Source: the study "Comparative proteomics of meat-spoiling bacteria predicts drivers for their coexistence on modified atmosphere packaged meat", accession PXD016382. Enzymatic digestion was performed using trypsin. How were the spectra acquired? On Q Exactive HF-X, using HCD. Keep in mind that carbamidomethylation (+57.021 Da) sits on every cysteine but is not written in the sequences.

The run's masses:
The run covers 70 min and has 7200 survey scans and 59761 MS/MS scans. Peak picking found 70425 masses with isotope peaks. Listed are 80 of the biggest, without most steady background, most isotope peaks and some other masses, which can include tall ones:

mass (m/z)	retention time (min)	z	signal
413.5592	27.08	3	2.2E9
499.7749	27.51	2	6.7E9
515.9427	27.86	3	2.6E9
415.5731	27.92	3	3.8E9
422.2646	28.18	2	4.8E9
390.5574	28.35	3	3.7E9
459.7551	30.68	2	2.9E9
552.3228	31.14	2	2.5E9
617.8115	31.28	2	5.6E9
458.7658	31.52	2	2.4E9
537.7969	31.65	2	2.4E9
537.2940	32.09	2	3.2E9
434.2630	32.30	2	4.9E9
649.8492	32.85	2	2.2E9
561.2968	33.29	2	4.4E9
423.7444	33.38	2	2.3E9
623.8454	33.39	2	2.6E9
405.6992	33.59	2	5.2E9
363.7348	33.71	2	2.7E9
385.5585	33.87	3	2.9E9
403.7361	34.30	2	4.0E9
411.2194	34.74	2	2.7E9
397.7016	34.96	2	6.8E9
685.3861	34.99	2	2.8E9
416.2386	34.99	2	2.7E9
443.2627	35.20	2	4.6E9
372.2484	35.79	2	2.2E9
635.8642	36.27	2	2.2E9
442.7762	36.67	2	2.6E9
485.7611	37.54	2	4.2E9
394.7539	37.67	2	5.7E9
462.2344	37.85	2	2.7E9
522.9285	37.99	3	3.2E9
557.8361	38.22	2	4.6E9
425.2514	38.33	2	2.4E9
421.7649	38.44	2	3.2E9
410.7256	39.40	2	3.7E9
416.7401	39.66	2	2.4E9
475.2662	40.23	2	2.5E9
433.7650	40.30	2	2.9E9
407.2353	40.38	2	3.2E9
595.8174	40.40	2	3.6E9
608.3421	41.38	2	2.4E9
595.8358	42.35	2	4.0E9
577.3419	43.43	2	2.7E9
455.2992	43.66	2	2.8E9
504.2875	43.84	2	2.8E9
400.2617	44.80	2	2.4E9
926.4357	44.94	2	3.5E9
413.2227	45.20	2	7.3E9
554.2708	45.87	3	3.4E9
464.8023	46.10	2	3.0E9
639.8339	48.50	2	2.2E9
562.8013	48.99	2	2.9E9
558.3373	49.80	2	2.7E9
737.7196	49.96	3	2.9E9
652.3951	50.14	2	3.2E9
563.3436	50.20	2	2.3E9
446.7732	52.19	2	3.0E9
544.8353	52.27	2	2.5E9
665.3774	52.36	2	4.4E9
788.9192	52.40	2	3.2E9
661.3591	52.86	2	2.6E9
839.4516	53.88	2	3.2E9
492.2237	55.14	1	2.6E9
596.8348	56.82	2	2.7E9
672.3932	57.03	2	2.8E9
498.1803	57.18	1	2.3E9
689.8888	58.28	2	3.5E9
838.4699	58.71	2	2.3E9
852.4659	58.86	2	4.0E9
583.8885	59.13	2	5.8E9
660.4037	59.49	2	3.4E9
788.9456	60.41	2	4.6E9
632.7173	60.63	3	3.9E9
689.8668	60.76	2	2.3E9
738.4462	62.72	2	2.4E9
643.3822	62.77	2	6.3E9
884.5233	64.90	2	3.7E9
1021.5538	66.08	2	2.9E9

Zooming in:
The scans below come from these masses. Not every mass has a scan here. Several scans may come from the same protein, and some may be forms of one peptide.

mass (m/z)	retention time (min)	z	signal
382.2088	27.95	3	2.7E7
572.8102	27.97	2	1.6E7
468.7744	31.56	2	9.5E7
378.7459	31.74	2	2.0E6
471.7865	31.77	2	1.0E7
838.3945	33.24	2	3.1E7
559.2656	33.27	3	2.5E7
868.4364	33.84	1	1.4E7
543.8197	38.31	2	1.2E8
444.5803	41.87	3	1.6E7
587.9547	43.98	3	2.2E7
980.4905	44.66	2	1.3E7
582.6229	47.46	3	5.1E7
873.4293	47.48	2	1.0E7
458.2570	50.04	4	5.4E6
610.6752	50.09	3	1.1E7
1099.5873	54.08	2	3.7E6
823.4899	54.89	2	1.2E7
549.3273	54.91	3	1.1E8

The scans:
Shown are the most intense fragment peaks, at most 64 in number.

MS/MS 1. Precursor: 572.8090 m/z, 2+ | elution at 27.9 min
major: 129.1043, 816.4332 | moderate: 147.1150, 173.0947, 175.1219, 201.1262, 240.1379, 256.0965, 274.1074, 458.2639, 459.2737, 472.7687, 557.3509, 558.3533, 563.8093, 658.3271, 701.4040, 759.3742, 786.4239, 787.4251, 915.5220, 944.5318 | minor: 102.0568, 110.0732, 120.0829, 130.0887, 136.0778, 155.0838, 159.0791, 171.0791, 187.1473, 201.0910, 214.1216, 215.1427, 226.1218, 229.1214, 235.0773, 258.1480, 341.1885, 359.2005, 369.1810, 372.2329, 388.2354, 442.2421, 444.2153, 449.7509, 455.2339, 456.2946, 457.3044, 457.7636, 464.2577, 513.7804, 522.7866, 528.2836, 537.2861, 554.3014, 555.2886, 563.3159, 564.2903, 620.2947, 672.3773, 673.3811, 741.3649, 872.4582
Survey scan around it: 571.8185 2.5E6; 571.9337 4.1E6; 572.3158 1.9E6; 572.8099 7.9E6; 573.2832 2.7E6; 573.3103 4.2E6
Peak assignments:
175.1219  y1+ +R
388.2354  y3+ +NV
459.2737  y4+ +A
701.4040  y6+ +EI
816.4332  y7+ +D
944.5318  y8+ +K
472.7687  y8++
537.2861  y9++ +E
201.0910  b2+ +AE
444.2153  b4+ +KD
464.2577  y8-NH3++
528.2836  y9-H2O++
173.0947  a2+
563.8093  prec-H2O++
564.2903  prec-NH3++
102.0568  immonium E
Match: AEKDEIANVR (confident)

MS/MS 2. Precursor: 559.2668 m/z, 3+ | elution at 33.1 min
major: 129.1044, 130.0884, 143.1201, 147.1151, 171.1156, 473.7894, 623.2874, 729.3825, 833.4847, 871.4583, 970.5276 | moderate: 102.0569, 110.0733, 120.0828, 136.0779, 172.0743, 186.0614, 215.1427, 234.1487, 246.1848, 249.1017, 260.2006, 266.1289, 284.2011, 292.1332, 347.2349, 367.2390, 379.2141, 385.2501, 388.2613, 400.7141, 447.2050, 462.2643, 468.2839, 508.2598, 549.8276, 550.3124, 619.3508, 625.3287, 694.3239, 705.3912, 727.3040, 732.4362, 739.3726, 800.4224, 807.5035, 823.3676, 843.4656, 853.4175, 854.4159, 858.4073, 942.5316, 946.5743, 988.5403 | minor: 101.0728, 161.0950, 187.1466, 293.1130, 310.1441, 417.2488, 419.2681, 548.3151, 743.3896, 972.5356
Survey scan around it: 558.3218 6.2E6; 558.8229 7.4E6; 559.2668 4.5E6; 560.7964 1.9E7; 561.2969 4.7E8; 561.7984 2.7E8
Peak assignments:
147.1151  y1+ +K
234.1487  y2+ +S
347.2349  y3+ +L
462.2643  y4+ +D
625.3287  y5+ +Y
739.3726  y6+ +N
853.4175  y7+ +N
266.1289  b2+ +HQ
379.2141  b3+ +L
508.2598  b4+ +E
623.2874  b5+ +D
694.3239  b6+ +A
823.3676  b7+ +E
129.1044  y1-H2O+
130.0884  y1-NH3+
249.1017  b2-NH3+
101.0728  immonium Q
102.0569  immonium E
110.0733  immonium H
136.0779  immonium Y
Match: HQLEDAENNYDLSK (confident)

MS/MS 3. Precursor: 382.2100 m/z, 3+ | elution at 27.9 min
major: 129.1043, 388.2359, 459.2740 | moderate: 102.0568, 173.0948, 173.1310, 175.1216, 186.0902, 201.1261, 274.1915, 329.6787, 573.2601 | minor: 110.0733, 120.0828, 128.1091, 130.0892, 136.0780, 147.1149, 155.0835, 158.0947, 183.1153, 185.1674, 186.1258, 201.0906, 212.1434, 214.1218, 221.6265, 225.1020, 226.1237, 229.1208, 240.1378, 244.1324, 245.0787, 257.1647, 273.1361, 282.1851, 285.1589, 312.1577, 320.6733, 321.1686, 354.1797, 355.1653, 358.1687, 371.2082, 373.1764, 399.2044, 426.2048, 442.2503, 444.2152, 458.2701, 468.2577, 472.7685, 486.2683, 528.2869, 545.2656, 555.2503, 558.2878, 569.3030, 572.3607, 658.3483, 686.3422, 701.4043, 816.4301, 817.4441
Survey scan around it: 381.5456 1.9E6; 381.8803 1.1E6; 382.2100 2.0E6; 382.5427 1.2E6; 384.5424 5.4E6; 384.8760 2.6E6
Same neutral mass as scan 1, at another charge and at about the same time. Recurring here: scan 1's b2+, b4+, y1+, y3+, y4+, y6+, y7+ and y8++.
Peak assignments:
175.1216  y1+ +R
274.1915  y2+ +V
388.2359  y3+ +N
459.2740  y4+ +A
572.3607  y5+ +I
701.4043  y6+ +E
816.4301  y7+ +D
472.7685  y8++ +K
201.0906  b2+ +AE
444.2152  b4+ +KD
573.2601  b5+ +E
686.3422  b6+ +I
158.0947  y1-NH3+
257.1647  y2-NH3+
371.2082  y3-NH3+
442.2503  y4-NH3+
221.6265  y4-NH3++
528.2869  y9-H2O++
312.1577  b3-NH3+
426.2048  b4-H2O+
555.2503  b5-H2O+
173.0948  a2+
545.2656  a5+
658.3483  a6+
186.0902  internal AN
186.1258  internal NV-CO
214.1218  internal NV
244.1324  internal KD
245.0787  internal DE
285.1589  internal ANV
355.1653  internal EKD-H2O
358.1687  internal DEI
373.1764  internal EKD
102.0568  immonium E
Match: AEKDEIANVR (confident)

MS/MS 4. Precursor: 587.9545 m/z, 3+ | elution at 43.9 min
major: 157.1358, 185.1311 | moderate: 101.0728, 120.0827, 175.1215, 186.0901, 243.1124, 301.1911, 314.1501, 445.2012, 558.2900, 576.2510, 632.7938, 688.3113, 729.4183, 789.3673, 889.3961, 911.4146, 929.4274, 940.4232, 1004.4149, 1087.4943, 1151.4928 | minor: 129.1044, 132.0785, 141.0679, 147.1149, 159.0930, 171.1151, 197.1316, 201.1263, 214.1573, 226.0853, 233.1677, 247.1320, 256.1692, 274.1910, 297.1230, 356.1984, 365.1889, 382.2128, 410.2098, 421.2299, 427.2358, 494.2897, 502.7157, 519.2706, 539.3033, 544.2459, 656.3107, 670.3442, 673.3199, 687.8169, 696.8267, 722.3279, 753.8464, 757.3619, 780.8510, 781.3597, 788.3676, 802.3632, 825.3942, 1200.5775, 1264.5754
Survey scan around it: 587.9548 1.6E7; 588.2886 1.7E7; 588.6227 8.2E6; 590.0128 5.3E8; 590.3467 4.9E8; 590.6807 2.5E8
Peak assignments:
175.1215  y1+ +R
274.1910  y2+ +V
421.2299  y3+ +M[+15.9949]
558.2900  y4+ +H
673.3199  y5+ +D
802.3632  y6+ +E
889.3961  y7+ +S
445.2012  y7++
502.7157  y8++ +D
1151.4928  y9+ +F
576.2510  y9++
1264.5754  y10+ +L
632.7938  y10++
696.8267  y11++ +Q
753.8464  y12++ +N
789.3673  y13++ +A
185.1311  b2+ +AL
256.1692  b3+ +A
494.2897  y4-CH4SO+
825.3942  y7-CH4SO+
940.4232  y8-CH4SO+
1087.4943  y9-CH4SO+
1200.5775  y10-CH4SO+
687.8169  y11-H2O++
688.3113  y11-NH3++
757.3619  y13-CH4SO++
780.8510  y13-NH3++
157.1358  a2+
186.0901  internal AN
243.1124  internal NQ
314.1501  internal ANQ
356.1984  internal NQL
427.2358  internal LANQ
101.0728  immonium Q
120.0827  immonium F
781.3597  y13-NH3++ iso1
Match: ALANQLFDSEDHM[+15.9949]VR (confident)

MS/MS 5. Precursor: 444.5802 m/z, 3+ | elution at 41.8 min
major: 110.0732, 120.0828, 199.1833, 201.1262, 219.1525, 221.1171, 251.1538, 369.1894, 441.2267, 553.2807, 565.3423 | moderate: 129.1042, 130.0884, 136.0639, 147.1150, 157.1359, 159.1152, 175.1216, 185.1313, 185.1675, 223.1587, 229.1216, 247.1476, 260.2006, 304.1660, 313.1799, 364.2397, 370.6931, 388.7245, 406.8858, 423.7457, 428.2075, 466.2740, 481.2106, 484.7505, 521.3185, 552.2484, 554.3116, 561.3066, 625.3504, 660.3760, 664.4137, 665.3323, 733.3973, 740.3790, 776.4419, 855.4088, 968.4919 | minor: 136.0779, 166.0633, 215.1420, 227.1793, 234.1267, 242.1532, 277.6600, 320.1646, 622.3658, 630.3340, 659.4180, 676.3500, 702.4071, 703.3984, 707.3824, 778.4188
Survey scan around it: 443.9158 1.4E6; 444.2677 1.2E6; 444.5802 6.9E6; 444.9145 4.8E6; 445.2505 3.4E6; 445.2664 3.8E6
Peak assignments:
175.1216  y1+ +R
304.1660  y2+ +E
441.2267  y3+ +H
221.1171  y3++
554.3116  y4+ +L
277.6600  y4++
625.3504  y5+ +A
313.1799  y5++
740.3790  y6+ +D
370.6931  y6++
855.4088  y7+ +D
428.2075  y7++
968.4919  y8+ +L
484.7505  y8++
553.2807  y9++ +H
369.1894  y9+++
406.8858  y10+++ +L
227.1793  b2+ +LL
364.2397  b3+ +H
707.3824  b6+ +LDD
778.4188  b7+ +A
199.1833  a2+
481.2106  internal HLDD
110.0732  immonium H
Match: LLHLDDALHER (confident)

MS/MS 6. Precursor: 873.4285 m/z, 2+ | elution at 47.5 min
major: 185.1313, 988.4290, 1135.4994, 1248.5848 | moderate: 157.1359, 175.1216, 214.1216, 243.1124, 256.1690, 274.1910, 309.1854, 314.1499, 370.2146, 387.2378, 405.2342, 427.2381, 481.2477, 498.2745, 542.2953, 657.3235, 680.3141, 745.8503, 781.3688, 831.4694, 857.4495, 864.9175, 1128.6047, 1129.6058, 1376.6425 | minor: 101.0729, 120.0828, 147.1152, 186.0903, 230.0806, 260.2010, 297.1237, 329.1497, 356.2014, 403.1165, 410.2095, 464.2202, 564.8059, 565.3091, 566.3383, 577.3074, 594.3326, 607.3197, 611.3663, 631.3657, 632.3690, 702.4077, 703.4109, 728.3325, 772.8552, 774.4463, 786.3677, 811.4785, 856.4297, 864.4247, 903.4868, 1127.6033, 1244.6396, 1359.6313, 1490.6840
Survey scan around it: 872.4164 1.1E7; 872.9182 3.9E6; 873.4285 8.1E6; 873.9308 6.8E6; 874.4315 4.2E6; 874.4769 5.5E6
Compared with scan 4, this peptide measures about 16.00 Da lighter. Recurring here: scan 4's b2+, b3+, y1+ and y2+. Shifted by that mass: scan 4's y3+ to 405.2342, y4+ to 542.2953, y5+ to 657.3235, y6+ to 786.3677, y9+ to 1135.4994.
Peak assignments:
175.1216  y1+ +R
274.1910  y2+ +V
405.2342  y3+ +M
542.2953  y4+ +H
657.3235  y5+ +D
786.3677  y6+ +E
988.4290  y8+ +DS
1135.4994  y9+ +F
1248.5848  y10+ +L
1376.6425  y11+ +Q
1490.6840  y12+ +N
745.8503  y12++
781.3688  y13++ +A
185.1313  b2+ +AL
256.1690  b3+ +A
370.2146  b4+ +N
498.2745  b5+ +Q
611.3663  b6+ +L
1359.6313  y11-NH3+
680.3141  y11-NH3++
772.8552  y13-NH3++
481.2477  b5-NH3+
594.3326  b6-NH3+
856.4297  b8-NH3+
157.1359  a2+
864.4247  prec-H2O++
864.9175  prec-NH3++
186.0903  internal AN
243.1124  internal NQ
314.1499  internal ANQ
427.2381  internal LANQ
101.0729  immonium Q
120.0828  immonium F
Match: ALANQLFDSEDHMVR (confident)

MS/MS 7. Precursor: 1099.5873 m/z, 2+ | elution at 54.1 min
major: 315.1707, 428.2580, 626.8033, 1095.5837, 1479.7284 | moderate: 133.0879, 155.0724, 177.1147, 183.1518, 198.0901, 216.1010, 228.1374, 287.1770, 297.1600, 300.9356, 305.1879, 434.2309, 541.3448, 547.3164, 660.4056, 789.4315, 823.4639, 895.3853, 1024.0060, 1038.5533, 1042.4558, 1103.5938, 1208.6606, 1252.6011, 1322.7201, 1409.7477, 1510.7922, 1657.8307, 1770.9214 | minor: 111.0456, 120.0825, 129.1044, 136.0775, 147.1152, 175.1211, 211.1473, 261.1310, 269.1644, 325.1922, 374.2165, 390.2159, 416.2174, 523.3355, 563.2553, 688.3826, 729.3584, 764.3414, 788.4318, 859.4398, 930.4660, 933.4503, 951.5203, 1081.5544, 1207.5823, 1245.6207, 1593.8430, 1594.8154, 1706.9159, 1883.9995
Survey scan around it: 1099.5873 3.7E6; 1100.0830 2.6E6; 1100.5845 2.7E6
Peak assignments:
147.1152  y1+ +K
305.1879  y3+ +GT
434.2309  y4+ +E
547.3164  y5+ +L
660.4056  y6+ +L
823.4639  y7+ +Y
951.5203  y8+ +Q
1038.5533  y9+ +S
1095.5837  y10+ +G
1208.6606  y11+ +I
1322.7201  y12+ +N
1409.7477  y13+ +S
1510.7922  y14+ +T
1657.8307  y15+ +M[+15.9949]
1770.9214  y16+ +I
1883.9995  y17+ +I
216.1010  b2+ +NT
315.1707  b3+ +V
428.2580  b4+ +I
541.3448  b5+ +I
688.3826  b6+ +M[+15.9949]
789.4315  b7+ +T
1103.5938  b10+ +SNI
129.1044  y1-H2O+
416.2174  y4-H2O+
1593.8430  y15-CH4SO+
1706.9159  y16-CH4SO+
198.0901  b2-H2O+
297.1600  b3-H2O+
523.3355  b5-H2O+
859.4398  b8-NH3+
287.1770  a3+
228.1374  internal NI
261.1310  internal IM[+15.9949]
374.2165  internal IIM[+15.9949]
136.0775  immonium Y
Match: NTVIIM[+15.9949]TSNIGSQYLLEGTK (confident)

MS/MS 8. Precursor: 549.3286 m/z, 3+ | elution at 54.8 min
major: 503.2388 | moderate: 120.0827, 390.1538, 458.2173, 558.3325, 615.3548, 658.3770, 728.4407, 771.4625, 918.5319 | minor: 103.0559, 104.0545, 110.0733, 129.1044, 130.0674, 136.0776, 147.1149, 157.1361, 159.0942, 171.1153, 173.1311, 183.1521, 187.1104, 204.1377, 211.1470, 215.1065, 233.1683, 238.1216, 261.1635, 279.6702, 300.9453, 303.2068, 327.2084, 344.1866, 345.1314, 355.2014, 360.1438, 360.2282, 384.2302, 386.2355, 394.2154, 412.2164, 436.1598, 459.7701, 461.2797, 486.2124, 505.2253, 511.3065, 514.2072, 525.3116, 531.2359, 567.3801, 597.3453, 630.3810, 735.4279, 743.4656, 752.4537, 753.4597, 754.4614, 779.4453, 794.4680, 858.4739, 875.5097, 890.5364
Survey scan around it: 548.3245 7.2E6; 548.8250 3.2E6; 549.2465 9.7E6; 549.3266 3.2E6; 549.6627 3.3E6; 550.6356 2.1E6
Peak assignments:
147.1149  y1+ +K
204.1377  y2+ +G
303.2068  y3+ +V
360.2282  y4+ +G
461.2797  y5+ +T
558.3325  y6+ +P
279.6702  y6++
615.3548  y7+ +G
728.4407  y8+ +L
875.5097  y9+ +F
511.3065  b5+
658.3770  b6+ +F
771.4625  b7+ +I
386.2355  b7++
918.5319  b8+ +F
459.7701  b8++
129.1044  y1-H2O+
187.1104  y2-NH3+
597.3453  y7-H2O+
630.3810  a6+
743.4656  a7+
890.5364  a8+
171.1153  internal IG
183.1521  internal PI-CO
211.1470  internal PI
233.1683  internal FI-CO
261.1635  internal FI
355.2014  internal PIGS
120.0827  immonium F
Match: RPIGSFIFLGPTGVGK (tentative) or RPLGSFLFLGPTGVGK (tentative)

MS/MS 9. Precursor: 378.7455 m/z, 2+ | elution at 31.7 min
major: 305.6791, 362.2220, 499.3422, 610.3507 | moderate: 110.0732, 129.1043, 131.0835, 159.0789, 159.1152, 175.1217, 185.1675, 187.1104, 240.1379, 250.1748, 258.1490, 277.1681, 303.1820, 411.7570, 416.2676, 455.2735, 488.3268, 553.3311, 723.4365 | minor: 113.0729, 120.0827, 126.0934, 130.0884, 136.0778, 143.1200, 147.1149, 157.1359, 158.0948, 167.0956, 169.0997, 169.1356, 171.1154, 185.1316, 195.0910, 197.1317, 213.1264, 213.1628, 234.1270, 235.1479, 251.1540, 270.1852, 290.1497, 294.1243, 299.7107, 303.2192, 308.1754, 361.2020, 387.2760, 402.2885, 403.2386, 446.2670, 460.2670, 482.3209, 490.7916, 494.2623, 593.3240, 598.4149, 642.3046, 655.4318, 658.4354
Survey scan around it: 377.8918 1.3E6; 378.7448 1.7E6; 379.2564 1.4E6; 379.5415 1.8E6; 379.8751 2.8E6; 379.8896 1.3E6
Peak assignments:
175.1217  y1+ +R
303.2192  y2+ +K
402.2885  y3+ +V
499.3422  y4+ +P
250.1748  y4++
598.4149  y5+ +V
299.7107  y5++
655.4318  y6+ +G
159.0789  b2+ +TG
258.1490  b3+ +V
158.0948  y1-NH3+
482.3209  y4-NH3+
240.1379  b3-H2O+
131.0835  a2+
Match: TGVPVKR (confident)

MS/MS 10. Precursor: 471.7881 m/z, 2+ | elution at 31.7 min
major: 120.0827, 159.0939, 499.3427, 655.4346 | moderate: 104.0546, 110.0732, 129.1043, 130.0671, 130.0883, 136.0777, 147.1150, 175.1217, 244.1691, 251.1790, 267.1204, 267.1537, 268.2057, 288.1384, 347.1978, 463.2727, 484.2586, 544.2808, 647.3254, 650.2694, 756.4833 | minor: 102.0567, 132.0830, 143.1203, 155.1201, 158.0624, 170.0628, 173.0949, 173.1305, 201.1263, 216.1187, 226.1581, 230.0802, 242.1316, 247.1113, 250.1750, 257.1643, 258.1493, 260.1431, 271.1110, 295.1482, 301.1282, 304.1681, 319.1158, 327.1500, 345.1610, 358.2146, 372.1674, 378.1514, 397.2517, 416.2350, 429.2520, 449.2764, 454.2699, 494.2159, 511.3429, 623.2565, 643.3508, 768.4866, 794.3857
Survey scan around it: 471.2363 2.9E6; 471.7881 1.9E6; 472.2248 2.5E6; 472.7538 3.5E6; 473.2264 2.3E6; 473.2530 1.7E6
Relative to scan 9, this peptide measures about 186.09 Da heavier. The two peak together, so the shorter may have broken off the longer in the ion source. The peaks in common include that scan's y1+, y4+, y4++ and y6+. Shifted by that mass: scan 9's b2+ to 345.1610 (b3+ here).
Peak assignments:
175.1217  y1+ +R
499.3427  y4+ +PVK
250.1750  y4++
655.4346  y6+ +GV
756.4833  y7+ +T
288.1384  b2+ +WT
345.1610  b3+ +G
327.1500  b3-H2O+
260.1431  a2+
463.2727  prec-NH3++
258.1493  internal TGV
159.0939  immonium W
Match: WTGVPVKR (confident)

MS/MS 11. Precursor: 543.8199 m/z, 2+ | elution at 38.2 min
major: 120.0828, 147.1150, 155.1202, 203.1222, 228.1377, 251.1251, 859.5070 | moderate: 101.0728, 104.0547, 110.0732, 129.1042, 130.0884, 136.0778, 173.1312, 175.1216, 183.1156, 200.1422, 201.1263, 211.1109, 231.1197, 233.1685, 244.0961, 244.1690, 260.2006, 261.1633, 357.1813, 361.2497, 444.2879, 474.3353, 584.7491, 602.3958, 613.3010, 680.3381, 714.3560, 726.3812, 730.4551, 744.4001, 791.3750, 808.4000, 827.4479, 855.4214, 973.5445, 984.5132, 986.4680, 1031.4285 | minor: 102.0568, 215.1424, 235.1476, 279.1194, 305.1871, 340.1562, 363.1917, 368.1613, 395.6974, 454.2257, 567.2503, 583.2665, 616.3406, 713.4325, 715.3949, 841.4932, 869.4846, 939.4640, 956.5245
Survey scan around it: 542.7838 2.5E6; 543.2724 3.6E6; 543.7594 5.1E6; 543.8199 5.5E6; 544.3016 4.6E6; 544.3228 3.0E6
Peak assignments:
147.1150  y1+ +K
260.2006  y2+ +L
361.2497  y3+ +T
474.3353  y4+ +I
602.3958  y5+ +Q
730.4551  y6+ +Q
859.5070  y7+ +E
973.5445  y8+ +N
228.1377  b2+ +LN
357.1813  b3+ +E
613.3010  b5+ +QQ
726.3812  b6+ +I
129.1042  y1-H2O+
130.0884  y1-NH3+
713.4325  y6-NH3+
841.4932  y7-H2O+
956.5245  y8-NH3+
211.1109  b2-NH3+
340.1562  b3-NH3+
200.1422  a2+
101.0728  immonium Q
102.0568  immonium E
Match: LNEQQITLK (confident)
Likely also present: FMQLM[+15.9949]DSAK (2+), giving b2+ 279.1194, y3+ 305.1871, y5+ 567.2503, y6+ 680.3381, y7+ 808.4000

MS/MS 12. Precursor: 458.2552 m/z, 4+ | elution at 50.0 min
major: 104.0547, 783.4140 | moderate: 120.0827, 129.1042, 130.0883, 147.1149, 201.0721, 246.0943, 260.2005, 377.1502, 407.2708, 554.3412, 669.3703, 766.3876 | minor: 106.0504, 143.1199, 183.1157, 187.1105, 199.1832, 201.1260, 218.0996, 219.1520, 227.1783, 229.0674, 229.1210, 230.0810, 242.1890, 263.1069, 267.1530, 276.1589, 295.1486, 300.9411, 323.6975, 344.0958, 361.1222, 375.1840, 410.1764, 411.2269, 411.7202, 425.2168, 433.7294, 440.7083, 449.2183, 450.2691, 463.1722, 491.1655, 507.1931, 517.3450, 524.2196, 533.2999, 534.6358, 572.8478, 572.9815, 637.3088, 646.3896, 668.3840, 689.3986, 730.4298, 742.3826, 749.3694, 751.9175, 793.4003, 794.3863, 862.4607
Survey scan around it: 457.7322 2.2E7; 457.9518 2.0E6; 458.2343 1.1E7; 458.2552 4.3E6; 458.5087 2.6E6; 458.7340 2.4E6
Peak assignments:
147.1149  y1+ +K
276.1589  y2+ +E
533.2999  y4+ +KE
267.1530  y4++
646.3896  y5+ +L
323.6975  y5++
862.4607  y7+ +SE
751.9175  y12++
534.6358  y13+++ +V
572.9815  y14+++ +D
229.1210  b2+ +LD
129.1042  y1-H2O+
130.0883  y1-NH3+
201.1260  a2+
Match: LDVLREELSELKEEK (fairly confident)
Likely also present: MNDFFLK (2+), giving b2+ 246.0943, y2+ 260.2005, b3+ 361.1222, y3+ 407.2708, y4+ 554.3412, y5+ 669.3703, y6+ 783.4140

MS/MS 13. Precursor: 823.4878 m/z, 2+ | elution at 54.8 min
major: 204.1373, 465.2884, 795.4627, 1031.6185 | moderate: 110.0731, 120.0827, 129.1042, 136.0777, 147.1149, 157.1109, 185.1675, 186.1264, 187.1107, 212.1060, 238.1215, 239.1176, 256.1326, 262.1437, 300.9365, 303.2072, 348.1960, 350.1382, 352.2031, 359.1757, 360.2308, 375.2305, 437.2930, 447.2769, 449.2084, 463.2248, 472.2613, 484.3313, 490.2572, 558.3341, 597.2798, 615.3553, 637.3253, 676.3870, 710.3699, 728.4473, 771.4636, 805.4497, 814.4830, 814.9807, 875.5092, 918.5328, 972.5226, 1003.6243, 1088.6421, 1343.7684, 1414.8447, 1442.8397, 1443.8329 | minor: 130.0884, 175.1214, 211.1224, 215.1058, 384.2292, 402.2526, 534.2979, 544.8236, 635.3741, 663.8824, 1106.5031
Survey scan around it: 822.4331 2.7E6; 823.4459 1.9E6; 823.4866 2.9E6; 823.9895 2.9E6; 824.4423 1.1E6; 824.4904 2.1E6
Peak assignments:
147.1149  y1+ +K
204.1373  y2+ +G
303.2072  y3+ +V
360.2308  y4+ +G
558.3341  y6+ +PT
615.3553  y7+ +G
728.4473  y8+ +L
875.5092  y9+ +F
771.4636  b7+
918.5328  b8+ +F
1031.6185  b9+ +L
1088.6421  b10+ +G
544.8236  b10++
1343.7684  b13+ +PTG
1442.8397  b14+ +V
129.1042  y1-H2O+
130.0884  y1-NH3+
186.1264  y2-H2O+
187.1107  y2-NH3+
1003.6243  a9+
1414.8447  a14+
814.4830  prec-H2O++
814.9807  prec-NH3++
238.1215  internal GPT-H2O
256.1326  internal GPT
348.1960  internal SFI
120.0827  immonium F
1443.8329  b14+ iso1
Match: RPIGSFIFLGPTGVGK (tentative) or RPLGSFLFLGPTGVGK (tentative)

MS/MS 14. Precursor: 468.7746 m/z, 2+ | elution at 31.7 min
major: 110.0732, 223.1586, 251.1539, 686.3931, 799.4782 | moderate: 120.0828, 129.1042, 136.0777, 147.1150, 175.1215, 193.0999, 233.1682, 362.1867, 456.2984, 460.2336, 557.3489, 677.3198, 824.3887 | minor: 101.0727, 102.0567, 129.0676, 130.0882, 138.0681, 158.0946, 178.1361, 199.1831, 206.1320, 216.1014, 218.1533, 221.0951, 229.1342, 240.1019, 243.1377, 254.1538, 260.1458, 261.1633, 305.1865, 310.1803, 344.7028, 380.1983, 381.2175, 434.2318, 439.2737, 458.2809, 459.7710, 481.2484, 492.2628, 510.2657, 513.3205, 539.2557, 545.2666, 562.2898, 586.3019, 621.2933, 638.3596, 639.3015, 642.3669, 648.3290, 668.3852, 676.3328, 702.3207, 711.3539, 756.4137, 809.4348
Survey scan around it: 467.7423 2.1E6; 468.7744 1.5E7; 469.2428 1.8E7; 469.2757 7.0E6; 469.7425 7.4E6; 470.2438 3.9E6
Peak assignments:
175.1215  y1+ +R
456.2984  y4+ +PLA
557.3489  y5+ +T
686.3931  y6+ +E
799.4782  y7+ +I
251.1539  b2+ +HI
380.1983  b3+ +E
481.2484  b4+ +T
158.0946  y1-NH3+
229.1342  y2-NH3+
439.2737  y4-NH3+
668.3852  y6-H2O+
362.1867  b3-H2O+
223.1586  a2+
459.7710  prec-H2O++
243.1377  internal IE
102.0567  immonium E
110.0732  immonium H
Match: HIETPLAR (confident)

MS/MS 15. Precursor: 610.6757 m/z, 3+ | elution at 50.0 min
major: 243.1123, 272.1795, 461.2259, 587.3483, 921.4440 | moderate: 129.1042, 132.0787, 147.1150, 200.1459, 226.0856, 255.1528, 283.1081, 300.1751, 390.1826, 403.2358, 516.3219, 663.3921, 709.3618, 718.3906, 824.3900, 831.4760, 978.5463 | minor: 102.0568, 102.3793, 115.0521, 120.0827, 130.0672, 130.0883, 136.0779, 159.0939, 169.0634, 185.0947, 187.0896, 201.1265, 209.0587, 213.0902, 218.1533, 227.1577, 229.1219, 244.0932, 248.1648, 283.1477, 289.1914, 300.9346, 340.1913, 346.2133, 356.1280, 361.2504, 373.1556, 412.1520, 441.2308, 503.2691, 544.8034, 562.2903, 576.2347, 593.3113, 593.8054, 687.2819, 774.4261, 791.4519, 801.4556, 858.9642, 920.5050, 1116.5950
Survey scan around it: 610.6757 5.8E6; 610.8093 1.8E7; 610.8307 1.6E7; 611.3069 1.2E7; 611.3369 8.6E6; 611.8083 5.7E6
Peak assignments:
147.1150  y1+ +K
801.4556  y13++
858.9642  y14++ +D
229.1219  b2+ +LD
130.0883  y1-NH3+
130.0672  y2-NH3++
201.1265  a2+
Match: LDVLREELSELKEEK (tentative)

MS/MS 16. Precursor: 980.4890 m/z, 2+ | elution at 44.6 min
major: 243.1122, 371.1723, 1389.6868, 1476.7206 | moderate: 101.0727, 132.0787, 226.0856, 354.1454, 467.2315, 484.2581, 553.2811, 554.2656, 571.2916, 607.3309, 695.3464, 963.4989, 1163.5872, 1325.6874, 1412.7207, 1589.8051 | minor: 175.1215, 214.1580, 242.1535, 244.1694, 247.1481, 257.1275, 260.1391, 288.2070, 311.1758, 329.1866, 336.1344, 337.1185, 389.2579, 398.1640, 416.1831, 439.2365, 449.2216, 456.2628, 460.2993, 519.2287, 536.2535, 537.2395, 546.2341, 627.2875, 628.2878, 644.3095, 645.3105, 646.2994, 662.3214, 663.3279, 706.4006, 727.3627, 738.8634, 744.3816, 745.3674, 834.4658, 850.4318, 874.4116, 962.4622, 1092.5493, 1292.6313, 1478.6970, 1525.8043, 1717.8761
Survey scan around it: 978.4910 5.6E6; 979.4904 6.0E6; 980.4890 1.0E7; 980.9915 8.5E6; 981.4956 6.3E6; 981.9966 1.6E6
Peak assignments:
175.1215  y1+ +R
288.2070  y2+ +L
389.2579  y3+ +T
607.3309  y5+ +M[+15.9949]A
706.4006  y6+ +V
834.4658  y7+ +Q
963.4989  y8+ +E
1092.5493  y9+ +E
1163.5872  y10+ +A
1292.6313  y11+ +E
1389.6868  y12+ +P
695.3464  y12++
1476.7206  y13+ +S
738.8634  y13++
1589.8051  y14+ +I
1717.8761  y15+ +Q
243.1122  b2+ +NQ
371.1723  b3+ +Q
484.2581  b4+ +I
571.2916  b5+ +S
1325.6874  y12-CH4SO+
1412.7207  y13-CH4SO+
1525.8043  y14-CH4SO+
850.4318  y15-H2O++
226.0856  b2-NH3+
354.1454  b3-NH3+
467.2315  b4-NH3+
553.2811  b5-H2O+
554.2656  b5-NH3+
456.2628  a4+
214.1580  internal QI-CO
242.1535  internal QI
257.1275  internal QQ
311.1758  internal QIS-H2O
329.1866  internal QIS
101.0727  immonium Q
Match: NQQISPEAEEQVM[+15.9949]ATLR (confident)

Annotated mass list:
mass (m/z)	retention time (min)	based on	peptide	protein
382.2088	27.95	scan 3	AEKDEIANVR	clpB
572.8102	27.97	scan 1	AEKDEIANVR	clpB
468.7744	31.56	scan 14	HIETPLAR	clpB
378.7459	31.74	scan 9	TGVPVKR	clpB
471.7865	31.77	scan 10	WTGVPVKR	clpB
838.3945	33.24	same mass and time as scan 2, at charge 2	HQLEDAENNYDLSK	clpB
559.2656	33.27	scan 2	HQLEDAENNYDLSK	clpB
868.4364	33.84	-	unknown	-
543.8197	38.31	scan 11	LNEQQITLK	clpB
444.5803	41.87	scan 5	LLHLDDALHER	clpB
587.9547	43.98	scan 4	ALANQLFDSEDHM[+15.9949]VR	clpB
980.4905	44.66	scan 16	NQQISPEAEEQVM[+15.9949]ATLR	clpB
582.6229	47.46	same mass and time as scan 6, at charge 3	ALANQLFDSEDHMVR	clpB
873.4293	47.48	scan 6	ALANQLFDSEDHMVR	clpB
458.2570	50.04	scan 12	LDVLREELSELKEEK	clpB
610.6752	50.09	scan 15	LDVLREELSELKEEK (uncertain)	clpB, if the peptide is right
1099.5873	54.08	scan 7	NTVIIM[+15.9949]TSNIGSQYLLEGTK	clpB
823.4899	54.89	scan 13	RPIGSFIFLGPTGVGK (I or L uncertain)	clpB
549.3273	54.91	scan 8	RPIGSFIFLGPTGVGK (I or L uncertain)	clpB

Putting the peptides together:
- Scans 1, 2, 3, 4, 5, 6, 7, 8, 9, 10, 11, 12, 13, 14 and 16: 12 peptides of Chaperone protein ClpB (clpB, A0A1D2LWE4). These scans cover residues 440-454, 463-472, 483-496, 545-552, 561-571, 598-613, 619-633, 713-749, 789-797 and 827-834 of its 862 residues. Scan 15 may belong here too.